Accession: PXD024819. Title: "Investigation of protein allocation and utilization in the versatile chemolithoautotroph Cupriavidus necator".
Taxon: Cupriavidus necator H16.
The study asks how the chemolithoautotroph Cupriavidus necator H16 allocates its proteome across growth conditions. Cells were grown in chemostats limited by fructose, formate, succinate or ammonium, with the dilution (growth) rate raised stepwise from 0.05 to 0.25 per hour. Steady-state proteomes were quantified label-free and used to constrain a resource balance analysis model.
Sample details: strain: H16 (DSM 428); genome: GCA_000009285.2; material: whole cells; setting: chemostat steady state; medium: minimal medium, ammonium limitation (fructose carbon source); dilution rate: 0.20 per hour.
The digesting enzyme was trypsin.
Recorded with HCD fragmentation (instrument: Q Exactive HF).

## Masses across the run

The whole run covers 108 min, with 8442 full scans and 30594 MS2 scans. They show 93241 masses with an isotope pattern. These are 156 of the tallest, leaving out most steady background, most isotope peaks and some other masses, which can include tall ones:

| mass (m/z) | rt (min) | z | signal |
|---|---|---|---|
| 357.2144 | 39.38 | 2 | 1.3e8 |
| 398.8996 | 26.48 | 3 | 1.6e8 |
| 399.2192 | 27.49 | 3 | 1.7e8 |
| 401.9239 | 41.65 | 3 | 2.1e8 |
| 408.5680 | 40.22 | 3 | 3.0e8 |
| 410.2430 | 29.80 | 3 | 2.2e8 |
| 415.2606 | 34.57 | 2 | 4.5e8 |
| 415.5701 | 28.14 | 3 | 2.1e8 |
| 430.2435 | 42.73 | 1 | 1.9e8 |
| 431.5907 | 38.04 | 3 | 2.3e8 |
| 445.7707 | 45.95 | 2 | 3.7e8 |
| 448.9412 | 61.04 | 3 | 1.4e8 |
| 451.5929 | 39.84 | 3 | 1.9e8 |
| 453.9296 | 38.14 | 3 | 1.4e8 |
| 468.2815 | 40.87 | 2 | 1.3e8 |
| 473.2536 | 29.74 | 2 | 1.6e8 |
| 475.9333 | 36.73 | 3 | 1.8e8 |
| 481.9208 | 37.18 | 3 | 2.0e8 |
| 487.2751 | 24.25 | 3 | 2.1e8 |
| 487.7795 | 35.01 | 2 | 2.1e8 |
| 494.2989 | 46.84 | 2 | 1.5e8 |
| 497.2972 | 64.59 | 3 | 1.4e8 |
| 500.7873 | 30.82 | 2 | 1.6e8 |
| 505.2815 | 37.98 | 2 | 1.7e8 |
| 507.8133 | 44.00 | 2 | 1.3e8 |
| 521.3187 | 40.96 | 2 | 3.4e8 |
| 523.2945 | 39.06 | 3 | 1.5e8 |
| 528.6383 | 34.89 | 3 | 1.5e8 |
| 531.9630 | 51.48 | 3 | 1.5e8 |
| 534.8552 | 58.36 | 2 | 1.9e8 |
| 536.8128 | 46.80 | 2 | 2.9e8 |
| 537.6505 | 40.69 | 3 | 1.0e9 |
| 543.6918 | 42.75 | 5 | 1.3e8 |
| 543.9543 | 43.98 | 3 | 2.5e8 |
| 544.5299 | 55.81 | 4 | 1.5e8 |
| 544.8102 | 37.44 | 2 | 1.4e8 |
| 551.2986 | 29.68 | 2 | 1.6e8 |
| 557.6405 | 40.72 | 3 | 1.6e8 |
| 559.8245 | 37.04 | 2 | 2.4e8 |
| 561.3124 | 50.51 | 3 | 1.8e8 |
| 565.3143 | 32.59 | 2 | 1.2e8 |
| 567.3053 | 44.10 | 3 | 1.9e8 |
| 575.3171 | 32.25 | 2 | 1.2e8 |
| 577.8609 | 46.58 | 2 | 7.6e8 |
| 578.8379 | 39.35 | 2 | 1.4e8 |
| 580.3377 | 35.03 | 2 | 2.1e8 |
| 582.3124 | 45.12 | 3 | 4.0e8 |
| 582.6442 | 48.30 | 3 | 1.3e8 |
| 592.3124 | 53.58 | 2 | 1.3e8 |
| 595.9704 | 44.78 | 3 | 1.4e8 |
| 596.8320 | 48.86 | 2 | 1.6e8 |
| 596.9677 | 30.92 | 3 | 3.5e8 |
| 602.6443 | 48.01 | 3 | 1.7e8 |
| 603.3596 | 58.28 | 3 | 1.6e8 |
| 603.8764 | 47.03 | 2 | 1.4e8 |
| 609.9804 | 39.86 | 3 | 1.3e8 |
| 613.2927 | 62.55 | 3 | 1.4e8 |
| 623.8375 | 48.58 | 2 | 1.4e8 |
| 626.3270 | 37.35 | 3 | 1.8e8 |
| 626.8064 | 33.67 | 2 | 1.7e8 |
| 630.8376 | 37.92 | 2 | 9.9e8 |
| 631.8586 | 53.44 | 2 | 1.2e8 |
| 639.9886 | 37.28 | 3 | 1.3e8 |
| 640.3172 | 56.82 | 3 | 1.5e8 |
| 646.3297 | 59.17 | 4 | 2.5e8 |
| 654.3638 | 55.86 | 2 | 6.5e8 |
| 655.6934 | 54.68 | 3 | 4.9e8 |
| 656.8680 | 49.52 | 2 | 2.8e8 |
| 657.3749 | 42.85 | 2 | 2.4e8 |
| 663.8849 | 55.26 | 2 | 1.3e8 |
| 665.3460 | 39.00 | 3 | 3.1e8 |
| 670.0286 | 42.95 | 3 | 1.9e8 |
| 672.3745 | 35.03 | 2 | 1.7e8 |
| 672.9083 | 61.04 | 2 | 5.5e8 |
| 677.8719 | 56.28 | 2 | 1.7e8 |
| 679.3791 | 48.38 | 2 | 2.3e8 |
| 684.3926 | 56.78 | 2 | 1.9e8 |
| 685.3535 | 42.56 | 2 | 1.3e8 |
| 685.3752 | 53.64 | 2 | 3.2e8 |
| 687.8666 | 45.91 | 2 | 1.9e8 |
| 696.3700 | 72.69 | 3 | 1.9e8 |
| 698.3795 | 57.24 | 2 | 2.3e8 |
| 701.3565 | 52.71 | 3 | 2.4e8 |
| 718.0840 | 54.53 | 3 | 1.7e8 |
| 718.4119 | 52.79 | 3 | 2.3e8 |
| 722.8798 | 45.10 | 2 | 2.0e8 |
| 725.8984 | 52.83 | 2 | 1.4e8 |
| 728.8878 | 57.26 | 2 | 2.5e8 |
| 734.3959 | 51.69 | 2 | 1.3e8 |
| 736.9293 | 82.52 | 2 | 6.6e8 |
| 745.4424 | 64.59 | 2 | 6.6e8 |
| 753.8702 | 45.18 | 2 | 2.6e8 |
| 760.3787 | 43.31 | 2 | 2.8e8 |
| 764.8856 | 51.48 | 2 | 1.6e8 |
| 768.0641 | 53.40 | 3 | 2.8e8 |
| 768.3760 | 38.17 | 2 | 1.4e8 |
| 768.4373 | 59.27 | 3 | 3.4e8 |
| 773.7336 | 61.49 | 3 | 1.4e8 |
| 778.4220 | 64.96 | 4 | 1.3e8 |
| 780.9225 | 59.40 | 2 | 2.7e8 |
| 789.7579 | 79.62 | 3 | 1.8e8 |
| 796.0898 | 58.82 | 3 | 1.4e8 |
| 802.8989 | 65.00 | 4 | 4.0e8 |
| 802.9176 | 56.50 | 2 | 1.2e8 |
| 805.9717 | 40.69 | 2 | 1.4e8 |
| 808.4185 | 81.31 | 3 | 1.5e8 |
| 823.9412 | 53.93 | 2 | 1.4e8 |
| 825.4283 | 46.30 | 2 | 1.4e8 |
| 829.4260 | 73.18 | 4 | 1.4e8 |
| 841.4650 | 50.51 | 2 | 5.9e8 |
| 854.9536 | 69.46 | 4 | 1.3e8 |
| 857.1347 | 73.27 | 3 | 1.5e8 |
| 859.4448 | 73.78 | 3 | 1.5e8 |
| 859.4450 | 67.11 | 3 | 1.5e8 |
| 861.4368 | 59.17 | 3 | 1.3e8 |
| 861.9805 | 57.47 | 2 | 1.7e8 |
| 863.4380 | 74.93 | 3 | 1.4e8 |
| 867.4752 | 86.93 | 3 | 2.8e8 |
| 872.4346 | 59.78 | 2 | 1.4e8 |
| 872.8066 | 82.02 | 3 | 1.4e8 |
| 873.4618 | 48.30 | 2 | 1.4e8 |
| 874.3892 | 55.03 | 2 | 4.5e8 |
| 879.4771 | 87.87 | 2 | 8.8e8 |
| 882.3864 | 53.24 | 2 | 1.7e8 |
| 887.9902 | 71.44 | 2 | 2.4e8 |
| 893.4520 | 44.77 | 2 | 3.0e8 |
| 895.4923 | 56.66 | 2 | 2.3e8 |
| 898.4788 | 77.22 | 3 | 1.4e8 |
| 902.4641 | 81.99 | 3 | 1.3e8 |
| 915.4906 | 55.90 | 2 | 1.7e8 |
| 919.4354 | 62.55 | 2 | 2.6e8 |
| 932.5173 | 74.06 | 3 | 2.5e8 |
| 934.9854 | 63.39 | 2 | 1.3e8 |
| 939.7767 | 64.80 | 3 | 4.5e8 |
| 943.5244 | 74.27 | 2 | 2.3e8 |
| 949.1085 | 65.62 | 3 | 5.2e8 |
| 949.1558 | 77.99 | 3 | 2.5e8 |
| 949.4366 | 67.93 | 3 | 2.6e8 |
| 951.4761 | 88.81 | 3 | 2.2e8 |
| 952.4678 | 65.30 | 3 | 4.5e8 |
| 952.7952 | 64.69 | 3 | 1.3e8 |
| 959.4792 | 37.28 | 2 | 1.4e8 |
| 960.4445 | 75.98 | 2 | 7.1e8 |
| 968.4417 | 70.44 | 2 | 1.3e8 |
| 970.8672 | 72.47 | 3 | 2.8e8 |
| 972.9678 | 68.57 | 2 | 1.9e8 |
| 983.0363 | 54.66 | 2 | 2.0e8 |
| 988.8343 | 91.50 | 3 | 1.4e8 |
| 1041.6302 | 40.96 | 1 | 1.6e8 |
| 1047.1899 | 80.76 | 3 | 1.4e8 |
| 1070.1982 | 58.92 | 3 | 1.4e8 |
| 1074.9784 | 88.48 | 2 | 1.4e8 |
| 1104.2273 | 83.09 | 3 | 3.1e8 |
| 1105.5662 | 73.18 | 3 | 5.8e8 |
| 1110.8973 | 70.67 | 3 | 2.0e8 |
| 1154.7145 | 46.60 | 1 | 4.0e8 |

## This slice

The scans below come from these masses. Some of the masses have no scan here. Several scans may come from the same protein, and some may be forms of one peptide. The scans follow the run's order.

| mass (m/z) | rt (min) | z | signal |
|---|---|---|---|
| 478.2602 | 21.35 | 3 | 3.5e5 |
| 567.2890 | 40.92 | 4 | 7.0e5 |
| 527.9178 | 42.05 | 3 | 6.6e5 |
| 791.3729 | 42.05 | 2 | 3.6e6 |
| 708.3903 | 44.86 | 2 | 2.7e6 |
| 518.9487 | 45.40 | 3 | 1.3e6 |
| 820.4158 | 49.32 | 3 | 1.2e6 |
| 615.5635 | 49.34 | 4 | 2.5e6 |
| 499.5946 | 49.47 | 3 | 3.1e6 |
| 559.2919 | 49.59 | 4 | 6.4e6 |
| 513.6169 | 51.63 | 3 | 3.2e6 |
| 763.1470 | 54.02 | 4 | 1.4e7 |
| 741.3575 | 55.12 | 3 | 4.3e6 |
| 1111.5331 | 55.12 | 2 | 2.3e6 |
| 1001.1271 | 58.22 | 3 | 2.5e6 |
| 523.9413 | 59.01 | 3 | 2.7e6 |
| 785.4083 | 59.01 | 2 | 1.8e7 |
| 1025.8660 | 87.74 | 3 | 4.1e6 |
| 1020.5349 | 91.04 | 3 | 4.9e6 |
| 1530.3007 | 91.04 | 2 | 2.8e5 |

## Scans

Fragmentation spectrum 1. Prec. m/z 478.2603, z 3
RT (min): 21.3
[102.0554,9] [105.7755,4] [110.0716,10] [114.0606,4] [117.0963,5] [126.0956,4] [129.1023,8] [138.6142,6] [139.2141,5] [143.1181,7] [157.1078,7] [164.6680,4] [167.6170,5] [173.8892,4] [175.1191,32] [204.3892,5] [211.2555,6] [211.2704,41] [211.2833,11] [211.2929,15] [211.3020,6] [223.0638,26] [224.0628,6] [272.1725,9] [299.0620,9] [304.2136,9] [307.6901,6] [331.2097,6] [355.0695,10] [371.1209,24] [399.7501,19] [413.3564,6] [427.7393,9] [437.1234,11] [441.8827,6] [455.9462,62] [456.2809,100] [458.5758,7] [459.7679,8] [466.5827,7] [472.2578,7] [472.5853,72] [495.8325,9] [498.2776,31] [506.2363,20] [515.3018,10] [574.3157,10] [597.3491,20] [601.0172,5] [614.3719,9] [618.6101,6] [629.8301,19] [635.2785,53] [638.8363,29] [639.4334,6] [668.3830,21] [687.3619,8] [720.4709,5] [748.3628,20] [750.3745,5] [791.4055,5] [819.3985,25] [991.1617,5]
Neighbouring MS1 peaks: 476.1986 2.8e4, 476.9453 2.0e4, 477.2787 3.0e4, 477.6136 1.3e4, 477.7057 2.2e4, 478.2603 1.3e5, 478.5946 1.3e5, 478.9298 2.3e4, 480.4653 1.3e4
Top hit: REGYELAVSRPR
Certainty: 0.99
From: Large ribosomal subunit assembly factor BipA (typA, Q0K9D1)
Assignments:
mz,ion
102.0554,imm E
157.1078,y_1-18
175.1191,y_1
272.1725,y_2
307.6901,y_5^2
399.7501,y_7^2
472.2578,prec-18^3
472.5853,prec-17^3
498.2776,y_4-17
506.2363,b_4
515.3018,y_4
574.3157,y_10^2
597.3491,y_5-17
614.3719,y_5
629.8301,b_11^2
635.2785,b_5
638.8363,y_11^2
668.3830,y_6-17
748.3628,b_6
791.4055,a_7
819.3985,b_7

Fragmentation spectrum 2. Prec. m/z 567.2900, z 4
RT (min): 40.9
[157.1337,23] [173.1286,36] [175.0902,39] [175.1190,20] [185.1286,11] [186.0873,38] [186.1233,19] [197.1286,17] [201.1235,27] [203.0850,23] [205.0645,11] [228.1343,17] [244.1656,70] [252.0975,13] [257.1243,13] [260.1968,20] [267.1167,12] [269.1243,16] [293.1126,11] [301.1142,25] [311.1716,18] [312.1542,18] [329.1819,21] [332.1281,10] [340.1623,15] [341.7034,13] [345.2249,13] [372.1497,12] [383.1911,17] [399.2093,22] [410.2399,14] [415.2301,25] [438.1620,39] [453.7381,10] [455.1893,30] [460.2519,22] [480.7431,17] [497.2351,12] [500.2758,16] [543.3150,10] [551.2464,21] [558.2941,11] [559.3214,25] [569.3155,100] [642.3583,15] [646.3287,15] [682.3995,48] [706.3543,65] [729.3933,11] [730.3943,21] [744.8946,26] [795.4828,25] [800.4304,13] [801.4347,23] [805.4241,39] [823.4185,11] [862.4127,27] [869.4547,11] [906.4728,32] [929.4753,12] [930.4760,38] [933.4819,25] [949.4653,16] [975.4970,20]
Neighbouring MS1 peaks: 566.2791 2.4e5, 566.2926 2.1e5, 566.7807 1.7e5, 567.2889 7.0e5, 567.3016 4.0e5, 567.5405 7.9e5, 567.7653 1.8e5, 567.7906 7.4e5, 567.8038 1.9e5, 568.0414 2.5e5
Top hit: M[+15.9949]FVKPGDALYEGM[+15.9949]IIGIHSR
Certainty: 0.90
From: Large ribosomal subunit assembly factor BipA (typA, Q0K9D1)
Assignments:
mz,ion
175.1190,y_1
267.1167,a_2
341.7034,y_6^2
399.2093,y_3
500.2758,y_9^2
569.3155,y_5
646.3287,y_11^2
682.3995,y_6
795.4828,y_7
862.4127,b_8
975.4970,b_9

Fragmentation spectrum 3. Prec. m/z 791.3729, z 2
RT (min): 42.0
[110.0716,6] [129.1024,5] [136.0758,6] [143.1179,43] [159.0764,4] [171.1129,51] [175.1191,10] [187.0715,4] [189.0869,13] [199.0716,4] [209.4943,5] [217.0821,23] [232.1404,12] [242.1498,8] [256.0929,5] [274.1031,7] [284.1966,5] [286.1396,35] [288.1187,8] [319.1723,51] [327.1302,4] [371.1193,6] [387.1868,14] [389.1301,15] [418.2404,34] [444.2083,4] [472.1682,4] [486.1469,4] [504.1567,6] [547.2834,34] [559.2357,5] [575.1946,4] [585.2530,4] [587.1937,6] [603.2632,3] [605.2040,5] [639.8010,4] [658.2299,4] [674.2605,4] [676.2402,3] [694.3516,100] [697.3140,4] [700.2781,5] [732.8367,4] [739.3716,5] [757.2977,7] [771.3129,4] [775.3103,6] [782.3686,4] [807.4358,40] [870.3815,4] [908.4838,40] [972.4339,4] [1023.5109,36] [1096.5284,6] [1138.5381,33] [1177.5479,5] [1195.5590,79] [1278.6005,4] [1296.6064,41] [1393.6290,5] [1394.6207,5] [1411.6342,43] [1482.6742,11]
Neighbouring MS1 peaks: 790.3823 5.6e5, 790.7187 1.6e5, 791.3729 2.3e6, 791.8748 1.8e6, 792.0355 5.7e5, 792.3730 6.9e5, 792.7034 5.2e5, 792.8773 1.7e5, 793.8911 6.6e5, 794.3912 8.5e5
Top hit: VADTGDDTIFEVSGR
Certainty: 0.99
From: Large ribosomal subunit assembly factor BipA (typA, Q0K9D1)
Assignments:
mz,ion
143.1179,a_2
159.0764,internal TG
171.1129,b_2
175.1191,y_1
187.0715,internal AD
189.0869,internal DT-28
199.0716,internal DT-18
217.0821,internal DT
232.1404,y_2
256.0929,internal DTG-18
274.1031,internal DTG
286.1396,b_3
288.1187,internal ADT
319.1723,y_3
387.1868,b_4
389.1301,internal DTGD
418.2404,y_4
444.2083,b_5
547.2834,y_5
559.2357,b_6
639.8010,y_12-18^2
674.2605,b_7
694.3516,y_6
697.3140,y_13-18^2
732.8367,y_14-18^2
757.2977,b_8-18
775.3103,b_8
782.3686,prec-18^2
807.4358,y_7
870.3815,b_9-18
908.4838,y_8
1023.5109,y_9
1138.5381,y_10
1177.5479,y_11-18
1195.5590,y_11
1278.6005,y_12-18
1296.6064,y_12
1393.6290,y_13-18
1394.6207,y_13-18 13C
1411.6342,y_13
1482.6742,y_14

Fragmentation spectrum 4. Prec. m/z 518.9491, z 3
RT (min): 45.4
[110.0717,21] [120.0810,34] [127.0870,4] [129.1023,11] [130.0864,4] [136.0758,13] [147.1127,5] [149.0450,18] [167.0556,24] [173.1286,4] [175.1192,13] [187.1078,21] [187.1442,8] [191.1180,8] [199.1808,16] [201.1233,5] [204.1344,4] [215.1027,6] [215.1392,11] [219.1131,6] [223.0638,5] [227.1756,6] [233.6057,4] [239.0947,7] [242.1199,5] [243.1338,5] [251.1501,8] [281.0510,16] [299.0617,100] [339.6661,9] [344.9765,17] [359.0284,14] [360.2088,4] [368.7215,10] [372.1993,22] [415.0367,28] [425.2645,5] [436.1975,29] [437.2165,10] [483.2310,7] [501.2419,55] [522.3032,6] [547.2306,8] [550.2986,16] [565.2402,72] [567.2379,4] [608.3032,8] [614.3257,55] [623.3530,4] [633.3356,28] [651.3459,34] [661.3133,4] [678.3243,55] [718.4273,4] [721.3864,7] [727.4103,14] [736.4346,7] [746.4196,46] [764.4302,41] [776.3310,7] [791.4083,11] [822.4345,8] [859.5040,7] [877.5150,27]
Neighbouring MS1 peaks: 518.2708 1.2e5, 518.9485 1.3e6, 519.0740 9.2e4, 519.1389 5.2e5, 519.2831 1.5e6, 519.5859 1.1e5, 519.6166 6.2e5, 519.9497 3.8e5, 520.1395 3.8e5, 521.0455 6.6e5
Top hit: GELHLTILLENM[+15.9949]R
Certainty: 0.99
From: Large ribosomal subunit assembly factor BipA (typA, Q0K9D1)
Assignments:
mz,ion
110.0717,imm H
175.1192,y_1
187.1442,internal LT-28
199.1808,internal IL-28
215.1392,internal LT
219.1131,b_4^2
227.1756,internal IL
243.1338,internal EL
251.1501,internal LH
339.6661,y_5^2
372.1993,y_3-64
436.1975,y_3
437.2165,b_4
501.2419,y_4-64
522.3032,a_5
547.2306,y_4-18
550.2986,b_5
565.2402,y_4
614.3257,y_5-64
623.3530,a_6
633.3356,b_6-18
651.3459,b_6
678.3243,y_5
727.4103,y_6-64
736.4346,a_7
746.4196,b_7-18
764.4302,b_7
791.4083,y_6
859.5040,b_8-18
877.5150,b_8

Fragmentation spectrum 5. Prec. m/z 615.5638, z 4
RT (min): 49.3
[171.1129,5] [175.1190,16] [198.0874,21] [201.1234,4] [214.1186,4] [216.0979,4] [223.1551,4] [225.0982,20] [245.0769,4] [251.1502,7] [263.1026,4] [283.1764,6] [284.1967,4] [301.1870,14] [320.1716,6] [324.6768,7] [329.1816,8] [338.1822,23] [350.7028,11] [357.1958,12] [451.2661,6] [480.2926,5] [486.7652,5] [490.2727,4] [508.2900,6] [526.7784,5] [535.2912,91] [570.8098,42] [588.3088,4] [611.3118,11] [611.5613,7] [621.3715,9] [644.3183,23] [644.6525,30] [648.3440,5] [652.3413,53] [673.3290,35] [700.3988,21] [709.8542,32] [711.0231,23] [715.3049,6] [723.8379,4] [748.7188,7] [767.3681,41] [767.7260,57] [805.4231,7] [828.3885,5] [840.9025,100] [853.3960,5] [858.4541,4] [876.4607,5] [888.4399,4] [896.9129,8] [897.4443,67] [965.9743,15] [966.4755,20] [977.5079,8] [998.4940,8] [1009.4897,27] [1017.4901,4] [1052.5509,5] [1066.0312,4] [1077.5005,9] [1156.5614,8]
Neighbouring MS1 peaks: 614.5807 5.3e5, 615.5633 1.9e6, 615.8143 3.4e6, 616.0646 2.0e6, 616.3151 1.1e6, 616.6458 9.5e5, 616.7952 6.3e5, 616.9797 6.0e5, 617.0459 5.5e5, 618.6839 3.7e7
Top hit: GTGLISHIFDDYAPVREGGLGER
Certainty: 0.99
From: Large ribosomal subunit assembly factor BipA (typA, Q0K9D1)
Assignments:
mz,ion
171.1129,internal GL
175.1190,y_1
198.0874,b_3-18
201.1234,internal IS
216.0979,b_3
223.1551,internal HI-28
225.0982,internal SH
251.1502,internal HI
263.1026,internal FD
284.1967,internal GLI
301.1870,a_4
320.1716,internal ISH-18
324.6768,b_7-18^2
329.1816,b_4
338.1822,internal ISH
357.1958,y_10^3
451.2661,internal LISH
486.7652,y_9^2
526.7784,y_10-17^2
535.2912,y_10^2
570.8098,y_11^2
588.3088,y_6
611.3118,prec-17^4
611.5613,prec-17^4 13C
644.3183,y_17^3
644.6525,y_17^3 13C
648.3440,b_7-18
652.3413,y_12^2
673.3290,y_18^3
709.8542,y_13^2
711.0231,y_19^3
748.7188,y_20^3
767.3681,y_14^2
767.7260,y_21^3
840.9025,y_15^2
888.4399,y_16-18^2
897.4443,y_16^2
965.9743,y_17^2
966.4755,y_17^2 13C
1009.4897,y_18^2
1052.5509,y_10-17
1066.0312,y_19^2
1156.5614,b_11

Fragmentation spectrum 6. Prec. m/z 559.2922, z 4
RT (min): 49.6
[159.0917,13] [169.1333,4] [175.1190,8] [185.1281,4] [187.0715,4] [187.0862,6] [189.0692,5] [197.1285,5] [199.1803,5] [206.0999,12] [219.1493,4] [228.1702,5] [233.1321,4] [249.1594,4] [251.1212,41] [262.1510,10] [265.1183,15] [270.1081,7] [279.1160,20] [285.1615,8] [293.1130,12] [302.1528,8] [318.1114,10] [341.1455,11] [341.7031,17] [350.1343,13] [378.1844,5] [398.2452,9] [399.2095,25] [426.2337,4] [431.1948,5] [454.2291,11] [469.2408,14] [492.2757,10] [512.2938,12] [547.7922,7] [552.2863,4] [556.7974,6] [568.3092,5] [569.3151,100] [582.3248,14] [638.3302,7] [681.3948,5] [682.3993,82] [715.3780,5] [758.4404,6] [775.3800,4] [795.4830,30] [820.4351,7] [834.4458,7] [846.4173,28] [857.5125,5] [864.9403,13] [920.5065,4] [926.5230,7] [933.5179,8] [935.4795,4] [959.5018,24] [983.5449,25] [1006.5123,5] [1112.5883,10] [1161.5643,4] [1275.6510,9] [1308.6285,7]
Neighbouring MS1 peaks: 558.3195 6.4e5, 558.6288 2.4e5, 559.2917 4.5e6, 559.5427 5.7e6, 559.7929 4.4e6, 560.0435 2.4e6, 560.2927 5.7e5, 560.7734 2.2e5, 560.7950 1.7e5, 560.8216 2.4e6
Relative to scan 2, this peptide measures about 31.99 Da lighter. The peaks in common include that scan's y_1, y_3, y_5, y_6, y_6^2 and y_7.
Top hit: MFVKPGDALYEGMIIGIHSR
Certainty: 0.99
From: Large ribosomal subunit assembly factor BipA (typA, Q0K9D1)
Assignments:
mz,ion
175.1190,y_1
185.1281,internal AL
187.0715,internal DA
189.0692,internal GM
228.1702,internal VK
251.1212,a_2
262.1510,y_2
265.1183,internal YE-28
270.1081,internal PGD
279.1160,b_2
285.1615,y_5^2
293.1130,internal YE
302.1528,internal GMI
318.1114,internal EGM
341.1455,internal PGDA
341.7031,y_6^2
350.1343,internal YEG
378.1844,b_3
398.2452,y_7^2
399.2095,y_3
431.1948,internal EGMI
454.2291,internal PGDAL
492.2757,y_9^2
512.2938,y_4
547.7922,y_10-18^2
552.2863,y_5-17
556.7974,y_10^2
569.3151,y_5
638.3302,y_11^2
682.3993,y_6
775.3800,b_7
795.4830,y_7
846.4173,b_8
864.9403,y_16^2
926.5230,y_8
959.5018,b_9
983.5449,y_9
1112.5883,y_10
1275.6510,y_11
1308.6285,b_12

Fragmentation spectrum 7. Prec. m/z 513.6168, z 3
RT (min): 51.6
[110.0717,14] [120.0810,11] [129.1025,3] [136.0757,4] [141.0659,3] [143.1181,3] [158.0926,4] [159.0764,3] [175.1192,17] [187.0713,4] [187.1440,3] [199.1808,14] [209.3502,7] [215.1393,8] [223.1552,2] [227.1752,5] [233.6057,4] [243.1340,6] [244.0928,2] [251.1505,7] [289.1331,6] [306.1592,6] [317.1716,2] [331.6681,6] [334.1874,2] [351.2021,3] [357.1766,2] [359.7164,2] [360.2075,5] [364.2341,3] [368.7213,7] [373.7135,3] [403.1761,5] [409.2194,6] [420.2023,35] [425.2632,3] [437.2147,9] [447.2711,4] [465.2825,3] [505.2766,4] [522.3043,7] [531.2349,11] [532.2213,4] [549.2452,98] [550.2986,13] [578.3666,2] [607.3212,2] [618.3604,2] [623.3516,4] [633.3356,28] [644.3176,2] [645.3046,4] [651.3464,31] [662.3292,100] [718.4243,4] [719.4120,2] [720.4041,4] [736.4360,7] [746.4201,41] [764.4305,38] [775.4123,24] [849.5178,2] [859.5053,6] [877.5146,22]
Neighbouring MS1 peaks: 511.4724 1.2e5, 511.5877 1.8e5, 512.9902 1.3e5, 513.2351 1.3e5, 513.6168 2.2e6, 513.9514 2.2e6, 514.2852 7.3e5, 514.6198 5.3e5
Against scan 4, this peptide measures about 16.00 Da lighter. The peaks in common include scan 4's b_4, b_5, b_6, b_7, b_8 and y_1. Moved by the same mass, divided by the ion's charge: that scan's y_3 to 420.2023, y_4 to 549.2452, y_5 to 662.3292, y_5^2 to 331.6681, y_6 to 775.4123.
Top hit: GELHLTILLENMR
Certainty: 0.99
From: Large ribosomal subunit assembly factor BipA (typA, Q0K9D1)
Assignments:
mz,ion
110.0717,imm H
158.0926,y_1-17
159.0764,a_2
175.1192,y_1
187.0713,b_2
187.1440,internal LT-28
199.1808,internal IL-28
215.1393,internal LT
223.1552,internal LH-28
227.1752,internal IL
243.1340,internal EL
244.0928,internal EN
251.1505,internal LH
289.1331,y_2-17
306.1592,y_2
317.1716,b_6-18^2
331.6681,y_5^2
357.1766,internal LEN
364.2341,internal LHL
373.7135,b_7-18^2
403.1761,y_3-17
409.2194,a_4
420.2023,y_3
437.2147,b_4
465.2825,internal LHLT
522.3043,a_5
531.2349,y_4-18
532.2213,y_4-17
549.2452,y_4
550.2986,b_5
623.3516,a_6
633.3356,b_6-18
644.3176,y_5-18
645.3046,y_5-17
651.3464,b_6
662.3292,y_5
736.4360,a_7
746.4201,b_7-18
764.4305,b_7
775.4123,y_6
849.5178,a_8
859.5053,b_8-18
877.5146,b_8

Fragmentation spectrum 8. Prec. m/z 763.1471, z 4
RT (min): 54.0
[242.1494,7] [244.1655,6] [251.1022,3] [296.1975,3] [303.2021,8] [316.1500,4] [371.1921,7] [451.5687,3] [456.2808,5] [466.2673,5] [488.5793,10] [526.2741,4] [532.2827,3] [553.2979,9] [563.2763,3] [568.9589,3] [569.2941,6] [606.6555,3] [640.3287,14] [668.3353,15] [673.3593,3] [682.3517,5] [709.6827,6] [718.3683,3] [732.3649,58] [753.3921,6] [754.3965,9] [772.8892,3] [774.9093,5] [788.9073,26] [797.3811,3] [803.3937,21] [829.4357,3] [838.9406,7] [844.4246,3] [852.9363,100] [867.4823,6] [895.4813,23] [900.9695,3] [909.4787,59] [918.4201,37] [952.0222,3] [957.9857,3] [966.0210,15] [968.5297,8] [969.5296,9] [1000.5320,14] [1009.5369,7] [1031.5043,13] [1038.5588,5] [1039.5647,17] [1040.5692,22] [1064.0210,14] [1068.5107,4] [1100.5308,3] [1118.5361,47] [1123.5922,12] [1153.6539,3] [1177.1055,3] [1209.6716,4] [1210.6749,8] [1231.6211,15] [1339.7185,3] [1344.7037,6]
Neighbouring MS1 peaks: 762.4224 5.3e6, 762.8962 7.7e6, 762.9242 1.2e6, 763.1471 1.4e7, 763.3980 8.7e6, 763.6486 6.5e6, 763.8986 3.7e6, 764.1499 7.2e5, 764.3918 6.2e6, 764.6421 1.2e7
Top hit: VPVRDDDRDGPLQLQIISLDYSSYVGK at M+1
Certainty: 0.99
From: Large ribosomal subunit assembly factor BipA (typA, Q0K9D1)
Assignments:
mz,ion
242.1494,internal LQ
251.1022,internal YS
296.1975,b_3
303.2021,y_3
316.1500,internal SLD
466.2673,y_4
488.5793,b_13^3
526.2741,b_14^3
553.2979,y_5
568.9589,b_15^3
569.2941,b_15^3 13C
606.6555,b_16^3
640.3287,y_6
668.3353,b_12^2
673.3593,b_18^3
682.3517,b_6
732.3649,b_13^2
788.9073,b_14^2
797.3811,b_7
803.3937,y_7
844.4246,b_15-17^2
852.9363,b_15^2
900.9695,b_16-17^2
909.4787,b_16^2
918.4201,y_8
966.0210,b_17^2
1000.5320,b_18-18^2
1009.5369,b_18^2
1031.5043,y_9
1068.5107,b_9
1100.5308,y_10-18
1118.5361,y_10
1123.5922,b_20^2
1231.6211,y_11
1344.7037,y_12

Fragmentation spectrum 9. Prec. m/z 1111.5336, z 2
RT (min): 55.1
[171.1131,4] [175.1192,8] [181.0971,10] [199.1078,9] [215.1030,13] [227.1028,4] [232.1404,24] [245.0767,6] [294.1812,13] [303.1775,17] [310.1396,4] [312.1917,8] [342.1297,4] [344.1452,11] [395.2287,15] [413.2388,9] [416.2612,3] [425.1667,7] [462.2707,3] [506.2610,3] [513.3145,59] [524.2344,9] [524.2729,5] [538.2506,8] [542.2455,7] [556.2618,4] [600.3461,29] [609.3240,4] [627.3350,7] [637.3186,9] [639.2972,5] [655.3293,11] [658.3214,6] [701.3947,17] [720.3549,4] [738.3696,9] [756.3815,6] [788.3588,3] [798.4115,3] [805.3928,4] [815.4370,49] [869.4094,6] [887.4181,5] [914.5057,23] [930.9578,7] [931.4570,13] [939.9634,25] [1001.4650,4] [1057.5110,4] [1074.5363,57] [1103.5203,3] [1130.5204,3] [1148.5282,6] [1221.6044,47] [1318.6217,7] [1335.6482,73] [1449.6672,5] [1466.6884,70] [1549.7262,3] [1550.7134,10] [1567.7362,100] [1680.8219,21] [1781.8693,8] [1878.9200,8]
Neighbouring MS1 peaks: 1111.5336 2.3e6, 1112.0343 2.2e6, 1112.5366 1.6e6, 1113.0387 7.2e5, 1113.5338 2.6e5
Top hit: VDEPTLTMNFC[+57.0215]VNTSPLAGR
Certainty: 0.99
From: Large ribosomal subunit assembly factor BipA (typA, Q0K9D1)
Assignments:
mz,ion
171.1131,internal PT-28
175.1192,y_1
181.0971,internal PT-18
199.1078,internal PT
215.1030,b_2
227.1028,internal EP
232.1404,y_2
245.0767,internal DE
294.1812,internal PTL-18
303.1775,y_3
312.1917,internal PTL
342.1297,internal DEP
344.1452,b_3
413.2388,internal PTLT
416.2612,y_4
513.3145,y_5
524.2344,b_5-18
542.2455,b_5
600.3461,y_6
627.3350,a_6
637.3186,b_6-18
655.3293,b_6
658.3214,internal PTLTMN
701.3947,y_7
738.3696,b_7-18
756.3815,b_7
798.4115,y_8-17
815.4370,y_8
869.4094,b_8-18
887.4181,b_8
914.5057,y_9
930.9578,y_17-18^2
931.4570,y_17-17^2
939.9634,y_17^2
1001.4650,b_9
1057.5110,y_10-17
1074.5363,y_10
1130.5204,b_10-18
1148.5282,b_10
1221.6044,y_11
1318.6217,y_12-17
1335.6482,y_12
1449.6672,y_13-17
1466.6884,y_13
1549.7262,y_14-18
1550.7134,y_14-17
1567.7362,y_14
1680.8219,y_15
1781.8693,y_16
1878.9200,y_17

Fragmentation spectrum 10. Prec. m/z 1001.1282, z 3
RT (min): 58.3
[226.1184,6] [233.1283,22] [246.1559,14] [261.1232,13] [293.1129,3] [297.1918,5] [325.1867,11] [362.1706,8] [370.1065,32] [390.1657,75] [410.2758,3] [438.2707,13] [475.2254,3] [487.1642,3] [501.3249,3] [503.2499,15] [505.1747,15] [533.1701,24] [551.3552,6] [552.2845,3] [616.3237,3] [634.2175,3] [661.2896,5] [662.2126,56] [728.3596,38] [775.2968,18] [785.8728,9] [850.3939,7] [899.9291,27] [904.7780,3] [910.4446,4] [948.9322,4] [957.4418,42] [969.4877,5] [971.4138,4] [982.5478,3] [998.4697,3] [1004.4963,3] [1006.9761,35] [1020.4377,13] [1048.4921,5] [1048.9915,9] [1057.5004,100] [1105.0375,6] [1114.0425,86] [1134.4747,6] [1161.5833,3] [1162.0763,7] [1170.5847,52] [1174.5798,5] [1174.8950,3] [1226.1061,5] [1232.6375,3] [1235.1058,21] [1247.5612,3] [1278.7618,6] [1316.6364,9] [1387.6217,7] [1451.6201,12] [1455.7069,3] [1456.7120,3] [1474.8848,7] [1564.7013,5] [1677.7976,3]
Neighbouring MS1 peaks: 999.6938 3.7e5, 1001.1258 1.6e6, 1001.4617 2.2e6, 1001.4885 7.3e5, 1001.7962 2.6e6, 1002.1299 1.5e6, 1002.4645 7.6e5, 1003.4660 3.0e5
Top hit: C[+39.9949]EPYELLTVDVEDSHQGGVMEELGRR
Certainty: 0.70
Could also be: none of these 0.30
From: Large ribosomal subunit assembly factor BipA (typA, Q0K9D1), if the peptide is right
Assignments:
mz,ion
233.1283,internal PY-28
261.1232,internal PY
293.1129,internal YE
370.1065,b_3
390.1657,internal EPY
501.3249,y_4
503.2499,internal PYEL
505.1747,a_4
533.1701,b_4
552.2845,y_10^2
634.2175,a_5
662.2126,b_5
728.3596,y_13^2
775.2968,b_6
785.8728,y_14^2
850.3939,y_15^2
899.9291,y_16^2
910.4446,y_24^3
948.9322,y_17-17^2
957.4418,y_17^2
971.4138,b_8-18
998.4697,y_18-17^2
1006.9761,y_18^2
1048.4921,y_19-18^2
1048.9915,y_19-17^2
1057.5004,y_19^2
1105.0375,y_20-18^2
1114.0425,y_20^2
1161.5833,y_21-18^2
1162.0763,y_21-17^2
1170.5847,y_21^2
1226.1061,y_22-18^2
1235.1058,y_22^2
1316.6364,y_23^2
1455.7069,y_13
1456.7120,y_13 13C

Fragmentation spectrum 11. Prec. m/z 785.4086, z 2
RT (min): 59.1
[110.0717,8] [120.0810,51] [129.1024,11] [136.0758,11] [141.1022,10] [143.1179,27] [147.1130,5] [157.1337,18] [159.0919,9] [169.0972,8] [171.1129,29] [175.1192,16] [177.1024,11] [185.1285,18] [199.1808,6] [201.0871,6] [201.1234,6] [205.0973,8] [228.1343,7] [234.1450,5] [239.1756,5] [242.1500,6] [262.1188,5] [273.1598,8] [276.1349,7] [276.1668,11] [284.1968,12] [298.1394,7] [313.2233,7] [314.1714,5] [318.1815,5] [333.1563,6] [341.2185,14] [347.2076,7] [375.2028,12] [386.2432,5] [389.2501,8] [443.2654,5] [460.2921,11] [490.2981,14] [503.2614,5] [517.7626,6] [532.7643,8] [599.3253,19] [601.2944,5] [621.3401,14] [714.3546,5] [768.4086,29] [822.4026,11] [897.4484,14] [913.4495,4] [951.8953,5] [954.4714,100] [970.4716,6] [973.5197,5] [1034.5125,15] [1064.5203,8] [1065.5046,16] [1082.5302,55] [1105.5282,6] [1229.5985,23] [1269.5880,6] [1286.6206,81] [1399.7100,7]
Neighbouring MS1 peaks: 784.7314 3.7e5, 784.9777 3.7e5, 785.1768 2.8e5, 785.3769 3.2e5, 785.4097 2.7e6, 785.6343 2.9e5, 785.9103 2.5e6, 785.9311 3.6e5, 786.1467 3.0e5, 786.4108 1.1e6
Top hit: GLIGFQGEFMTLTR
Certainty: 0.99
From: Large ribosomal subunit assembly factor BipA (typA, Q0K9D1)
Assignments:
mz,ion
120.0810,imm F
143.1179,a_2
171.1129,b_2
175.1192,y_1
177.1024,internal GF-28
205.0973,internal GF
276.1349,internal FQ
276.1668,y_2
284.1968,b_3
313.2233,a_4
318.1815,internal IGF
333.1563,internal GFQ
341.2185,b_4
389.2501,y_3
490.2981,y_4
532.7643,y_9-18^2
599.3253,b_6-17
621.3401,y_5
768.4086,y_6
897.4484,y_7
954.4714,y_8
1064.5203,y_9-18
1065.5046,y_9-17
1082.5302,y_9
1229.5985,y_10
1269.5880,y_11-17
1286.6206,y_11
1399.7100,y_12

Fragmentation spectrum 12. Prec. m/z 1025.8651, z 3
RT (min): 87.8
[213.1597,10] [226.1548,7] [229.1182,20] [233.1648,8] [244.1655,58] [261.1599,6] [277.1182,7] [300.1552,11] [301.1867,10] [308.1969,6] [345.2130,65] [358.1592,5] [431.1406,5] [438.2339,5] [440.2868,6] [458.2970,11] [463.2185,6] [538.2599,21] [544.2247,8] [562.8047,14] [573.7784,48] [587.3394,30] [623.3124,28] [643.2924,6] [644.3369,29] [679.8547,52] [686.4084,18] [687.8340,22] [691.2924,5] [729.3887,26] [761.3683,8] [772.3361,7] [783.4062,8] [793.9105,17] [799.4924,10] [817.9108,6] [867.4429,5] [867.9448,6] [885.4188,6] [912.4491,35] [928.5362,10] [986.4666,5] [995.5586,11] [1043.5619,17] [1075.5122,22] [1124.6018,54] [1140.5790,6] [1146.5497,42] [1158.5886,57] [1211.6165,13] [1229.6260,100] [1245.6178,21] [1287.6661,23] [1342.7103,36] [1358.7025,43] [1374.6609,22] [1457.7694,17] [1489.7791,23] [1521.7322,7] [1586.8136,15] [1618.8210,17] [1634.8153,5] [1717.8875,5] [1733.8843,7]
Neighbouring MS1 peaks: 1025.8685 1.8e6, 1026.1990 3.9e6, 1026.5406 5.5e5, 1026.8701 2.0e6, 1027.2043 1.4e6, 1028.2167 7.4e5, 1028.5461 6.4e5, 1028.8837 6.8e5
Top hit: LVPPIQM[+15.9949]SLEYAVEFIADDELVELTPK
Certainty: 0.99
From: Large ribosomal subunit assembly factor BipA (typA, Q0K9D1)
Assignments:
mz,ion
213.1597,b_2
226.1548,y_2-18
229.1182,internal VE
233.1648,internal FI-28
244.1655,y_2
261.1599,internal FI
277.1182,internal EF
300.1552,internal AVE
308.1969,internal PPI
345.2130,y_3
358.1592,internal DEL
431.1406,internal ADDE
440.2868,y_4-18
458.2970,y_4
463.2185,internal EYAV
587.3394,y_5
686.4084,y_6
799.4924,y_7
928.5362,y_8
995.5586,b_9
1043.5619,y_9
1124.6018,b_10
1140.5790,y_10-18
1158.5886,y_10
1211.6165,y_11-18
1229.6260,y_11
1287.6661,b_11
1342.7103,y_12
1358.7025,b_12
1457.7694,b_13
1489.7791,y_13
1586.8136,b_14
1618.8210,y_14
1717.8875,y_15
1733.8843,b_15

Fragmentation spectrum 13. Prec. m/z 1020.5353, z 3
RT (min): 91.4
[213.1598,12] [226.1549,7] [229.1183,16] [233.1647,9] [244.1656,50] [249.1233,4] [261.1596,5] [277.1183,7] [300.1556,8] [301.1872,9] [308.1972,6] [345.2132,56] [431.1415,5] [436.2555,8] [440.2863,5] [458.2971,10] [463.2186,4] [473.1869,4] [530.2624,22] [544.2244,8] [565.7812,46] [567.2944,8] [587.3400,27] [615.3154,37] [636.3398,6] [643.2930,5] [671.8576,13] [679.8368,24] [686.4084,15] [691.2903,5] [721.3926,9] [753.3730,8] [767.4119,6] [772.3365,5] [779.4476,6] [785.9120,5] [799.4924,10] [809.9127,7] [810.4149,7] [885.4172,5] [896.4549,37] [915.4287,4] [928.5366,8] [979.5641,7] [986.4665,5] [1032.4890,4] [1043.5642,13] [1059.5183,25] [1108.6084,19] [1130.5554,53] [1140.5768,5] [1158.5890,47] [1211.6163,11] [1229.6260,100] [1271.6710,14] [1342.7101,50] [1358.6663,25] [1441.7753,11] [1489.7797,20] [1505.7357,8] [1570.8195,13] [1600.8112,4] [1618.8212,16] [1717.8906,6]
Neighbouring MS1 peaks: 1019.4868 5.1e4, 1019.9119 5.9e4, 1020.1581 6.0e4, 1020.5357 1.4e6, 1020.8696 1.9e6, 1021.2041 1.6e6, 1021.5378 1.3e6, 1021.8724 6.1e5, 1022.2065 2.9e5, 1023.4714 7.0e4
Against scan 12, the neutral mass is about 15.99 Da lighter. Recurring here: that scan's y_6, y_7, y_8, y_9, y_10, y_11, y_13 and y_14. Moved by the same mass: that scan's b_9 to 979.5641, b_10 to 1108.6084, b_11 to 1271.6710, b_12 to 1342.7101, b_13 to 1441.7753.
Top hit: LVPPIQMSLEYAVEFIADDELVELTPK
Certainty: 0.99
From: Large ribosomal subunit assembly factor BipA (typA, Q0K9D1)
Assignments:
mz,ion
213.1598,b_2
226.1549,y_2-18
229.1183,internal VE
233.1647,internal FI-28
244.1656,y_2
249.1233,internal EF-28
261.1596,internal FI
277.1183,internal EF
300.1556,internal AVE
308.1972,internal PPI
345.2132,y_3
431.1415,internal ADDE
436.2555,internal PPIQ
440.2863,y_4-18
458.2971,y_4
463.2186,internal EYAV
473.1869,internal DDEL
567.2944,internal PPIQM
587.3400,y_5
615.3154,y_11^2
671.8576,y_12^2
686.4084,y_6
779.4476,b_7
799.4924,y_7
809.9127,y_14^2
810.4149,y_14^2 13C
928.5366,y_8
979.5641,b_9
1043.5642,y_9
1108.6084,b_10
1140.5768,y_10-18
1158.5890,y_10
1211.6163,y_11-18
1229.6260,y_11
1271.6710,b_11
1342.7101,b_12
1441.7753,b_13
1489.7797,y_13
1570.8195,b_14
1600.8112,y_14-18
1618.8212,y_14
1717.8906,b_15

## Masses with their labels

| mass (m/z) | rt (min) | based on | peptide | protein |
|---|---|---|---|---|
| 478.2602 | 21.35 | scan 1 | REGYELAVSRPR | typA |
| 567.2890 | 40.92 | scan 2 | M[+15.9949]FVKPGDALYEGM[+15.9949]IIGIHSR | typA |
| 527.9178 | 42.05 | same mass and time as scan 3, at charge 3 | VADTGDDTIFEVSGR | typA |
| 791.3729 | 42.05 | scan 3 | VADTGDDTIFEVSGR | typA |
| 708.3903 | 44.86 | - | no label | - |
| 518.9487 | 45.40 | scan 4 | GELHLTILLENM[+15.9949]R | typA |
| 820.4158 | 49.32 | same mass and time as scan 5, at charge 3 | GTGLISHIFDDYAPVREGGLGER | typA |
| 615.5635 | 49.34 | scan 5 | GTGLISHIFDDYAPVREGGLGER | typA |
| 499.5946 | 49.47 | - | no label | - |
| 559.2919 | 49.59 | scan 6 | MFVKPGDALYEGMIIGIHSR | typA |
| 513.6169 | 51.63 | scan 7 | GELHLTILLENMR | typA |
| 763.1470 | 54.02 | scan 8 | VPVRDDDRDGPLQLQIISLDYSSYVGK at M+1 | typA |
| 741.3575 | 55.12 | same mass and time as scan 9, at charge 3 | VDEPTLTMNFC[+57.0215]VNTSPLAGR | typA |
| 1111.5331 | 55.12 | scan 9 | VDEPTLTMNFC[+57.0215]VNTSPLAGR | typA |
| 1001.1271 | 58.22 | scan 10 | C[+39.9949]EPYELLTVDVEDSHQGGVMEELGRR (uncertain) | typA, if the peptide is right |
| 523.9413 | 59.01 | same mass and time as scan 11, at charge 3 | GLIGFQGEFMTLTR | typA |
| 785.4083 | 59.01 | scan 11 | GLIGFQGEFMTLTR | typA |
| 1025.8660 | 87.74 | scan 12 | LVPPIQM[+15.9949]SLEYAVEFIADDELVELTPK | typA |
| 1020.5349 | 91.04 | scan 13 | LVPPIQMSLEYAVEFIADDELVELTPK | typA |
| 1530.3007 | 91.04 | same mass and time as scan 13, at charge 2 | LVPPIQMSLEYAVEFIADDELVELTPK | typA |

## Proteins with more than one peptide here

- Scans 1, 2, 3, 4, 5, 6, 7, 8, 9, 11, 12 and 13: 9 peptides of Large ribosomal subunit assembly factor BipA (typA, Q0K9D1). These scans cover residues 194-220, 303-322, 348-387, 448-484, 511-530 and 558-584 of its 606 residues. Scan 10 may belong here too.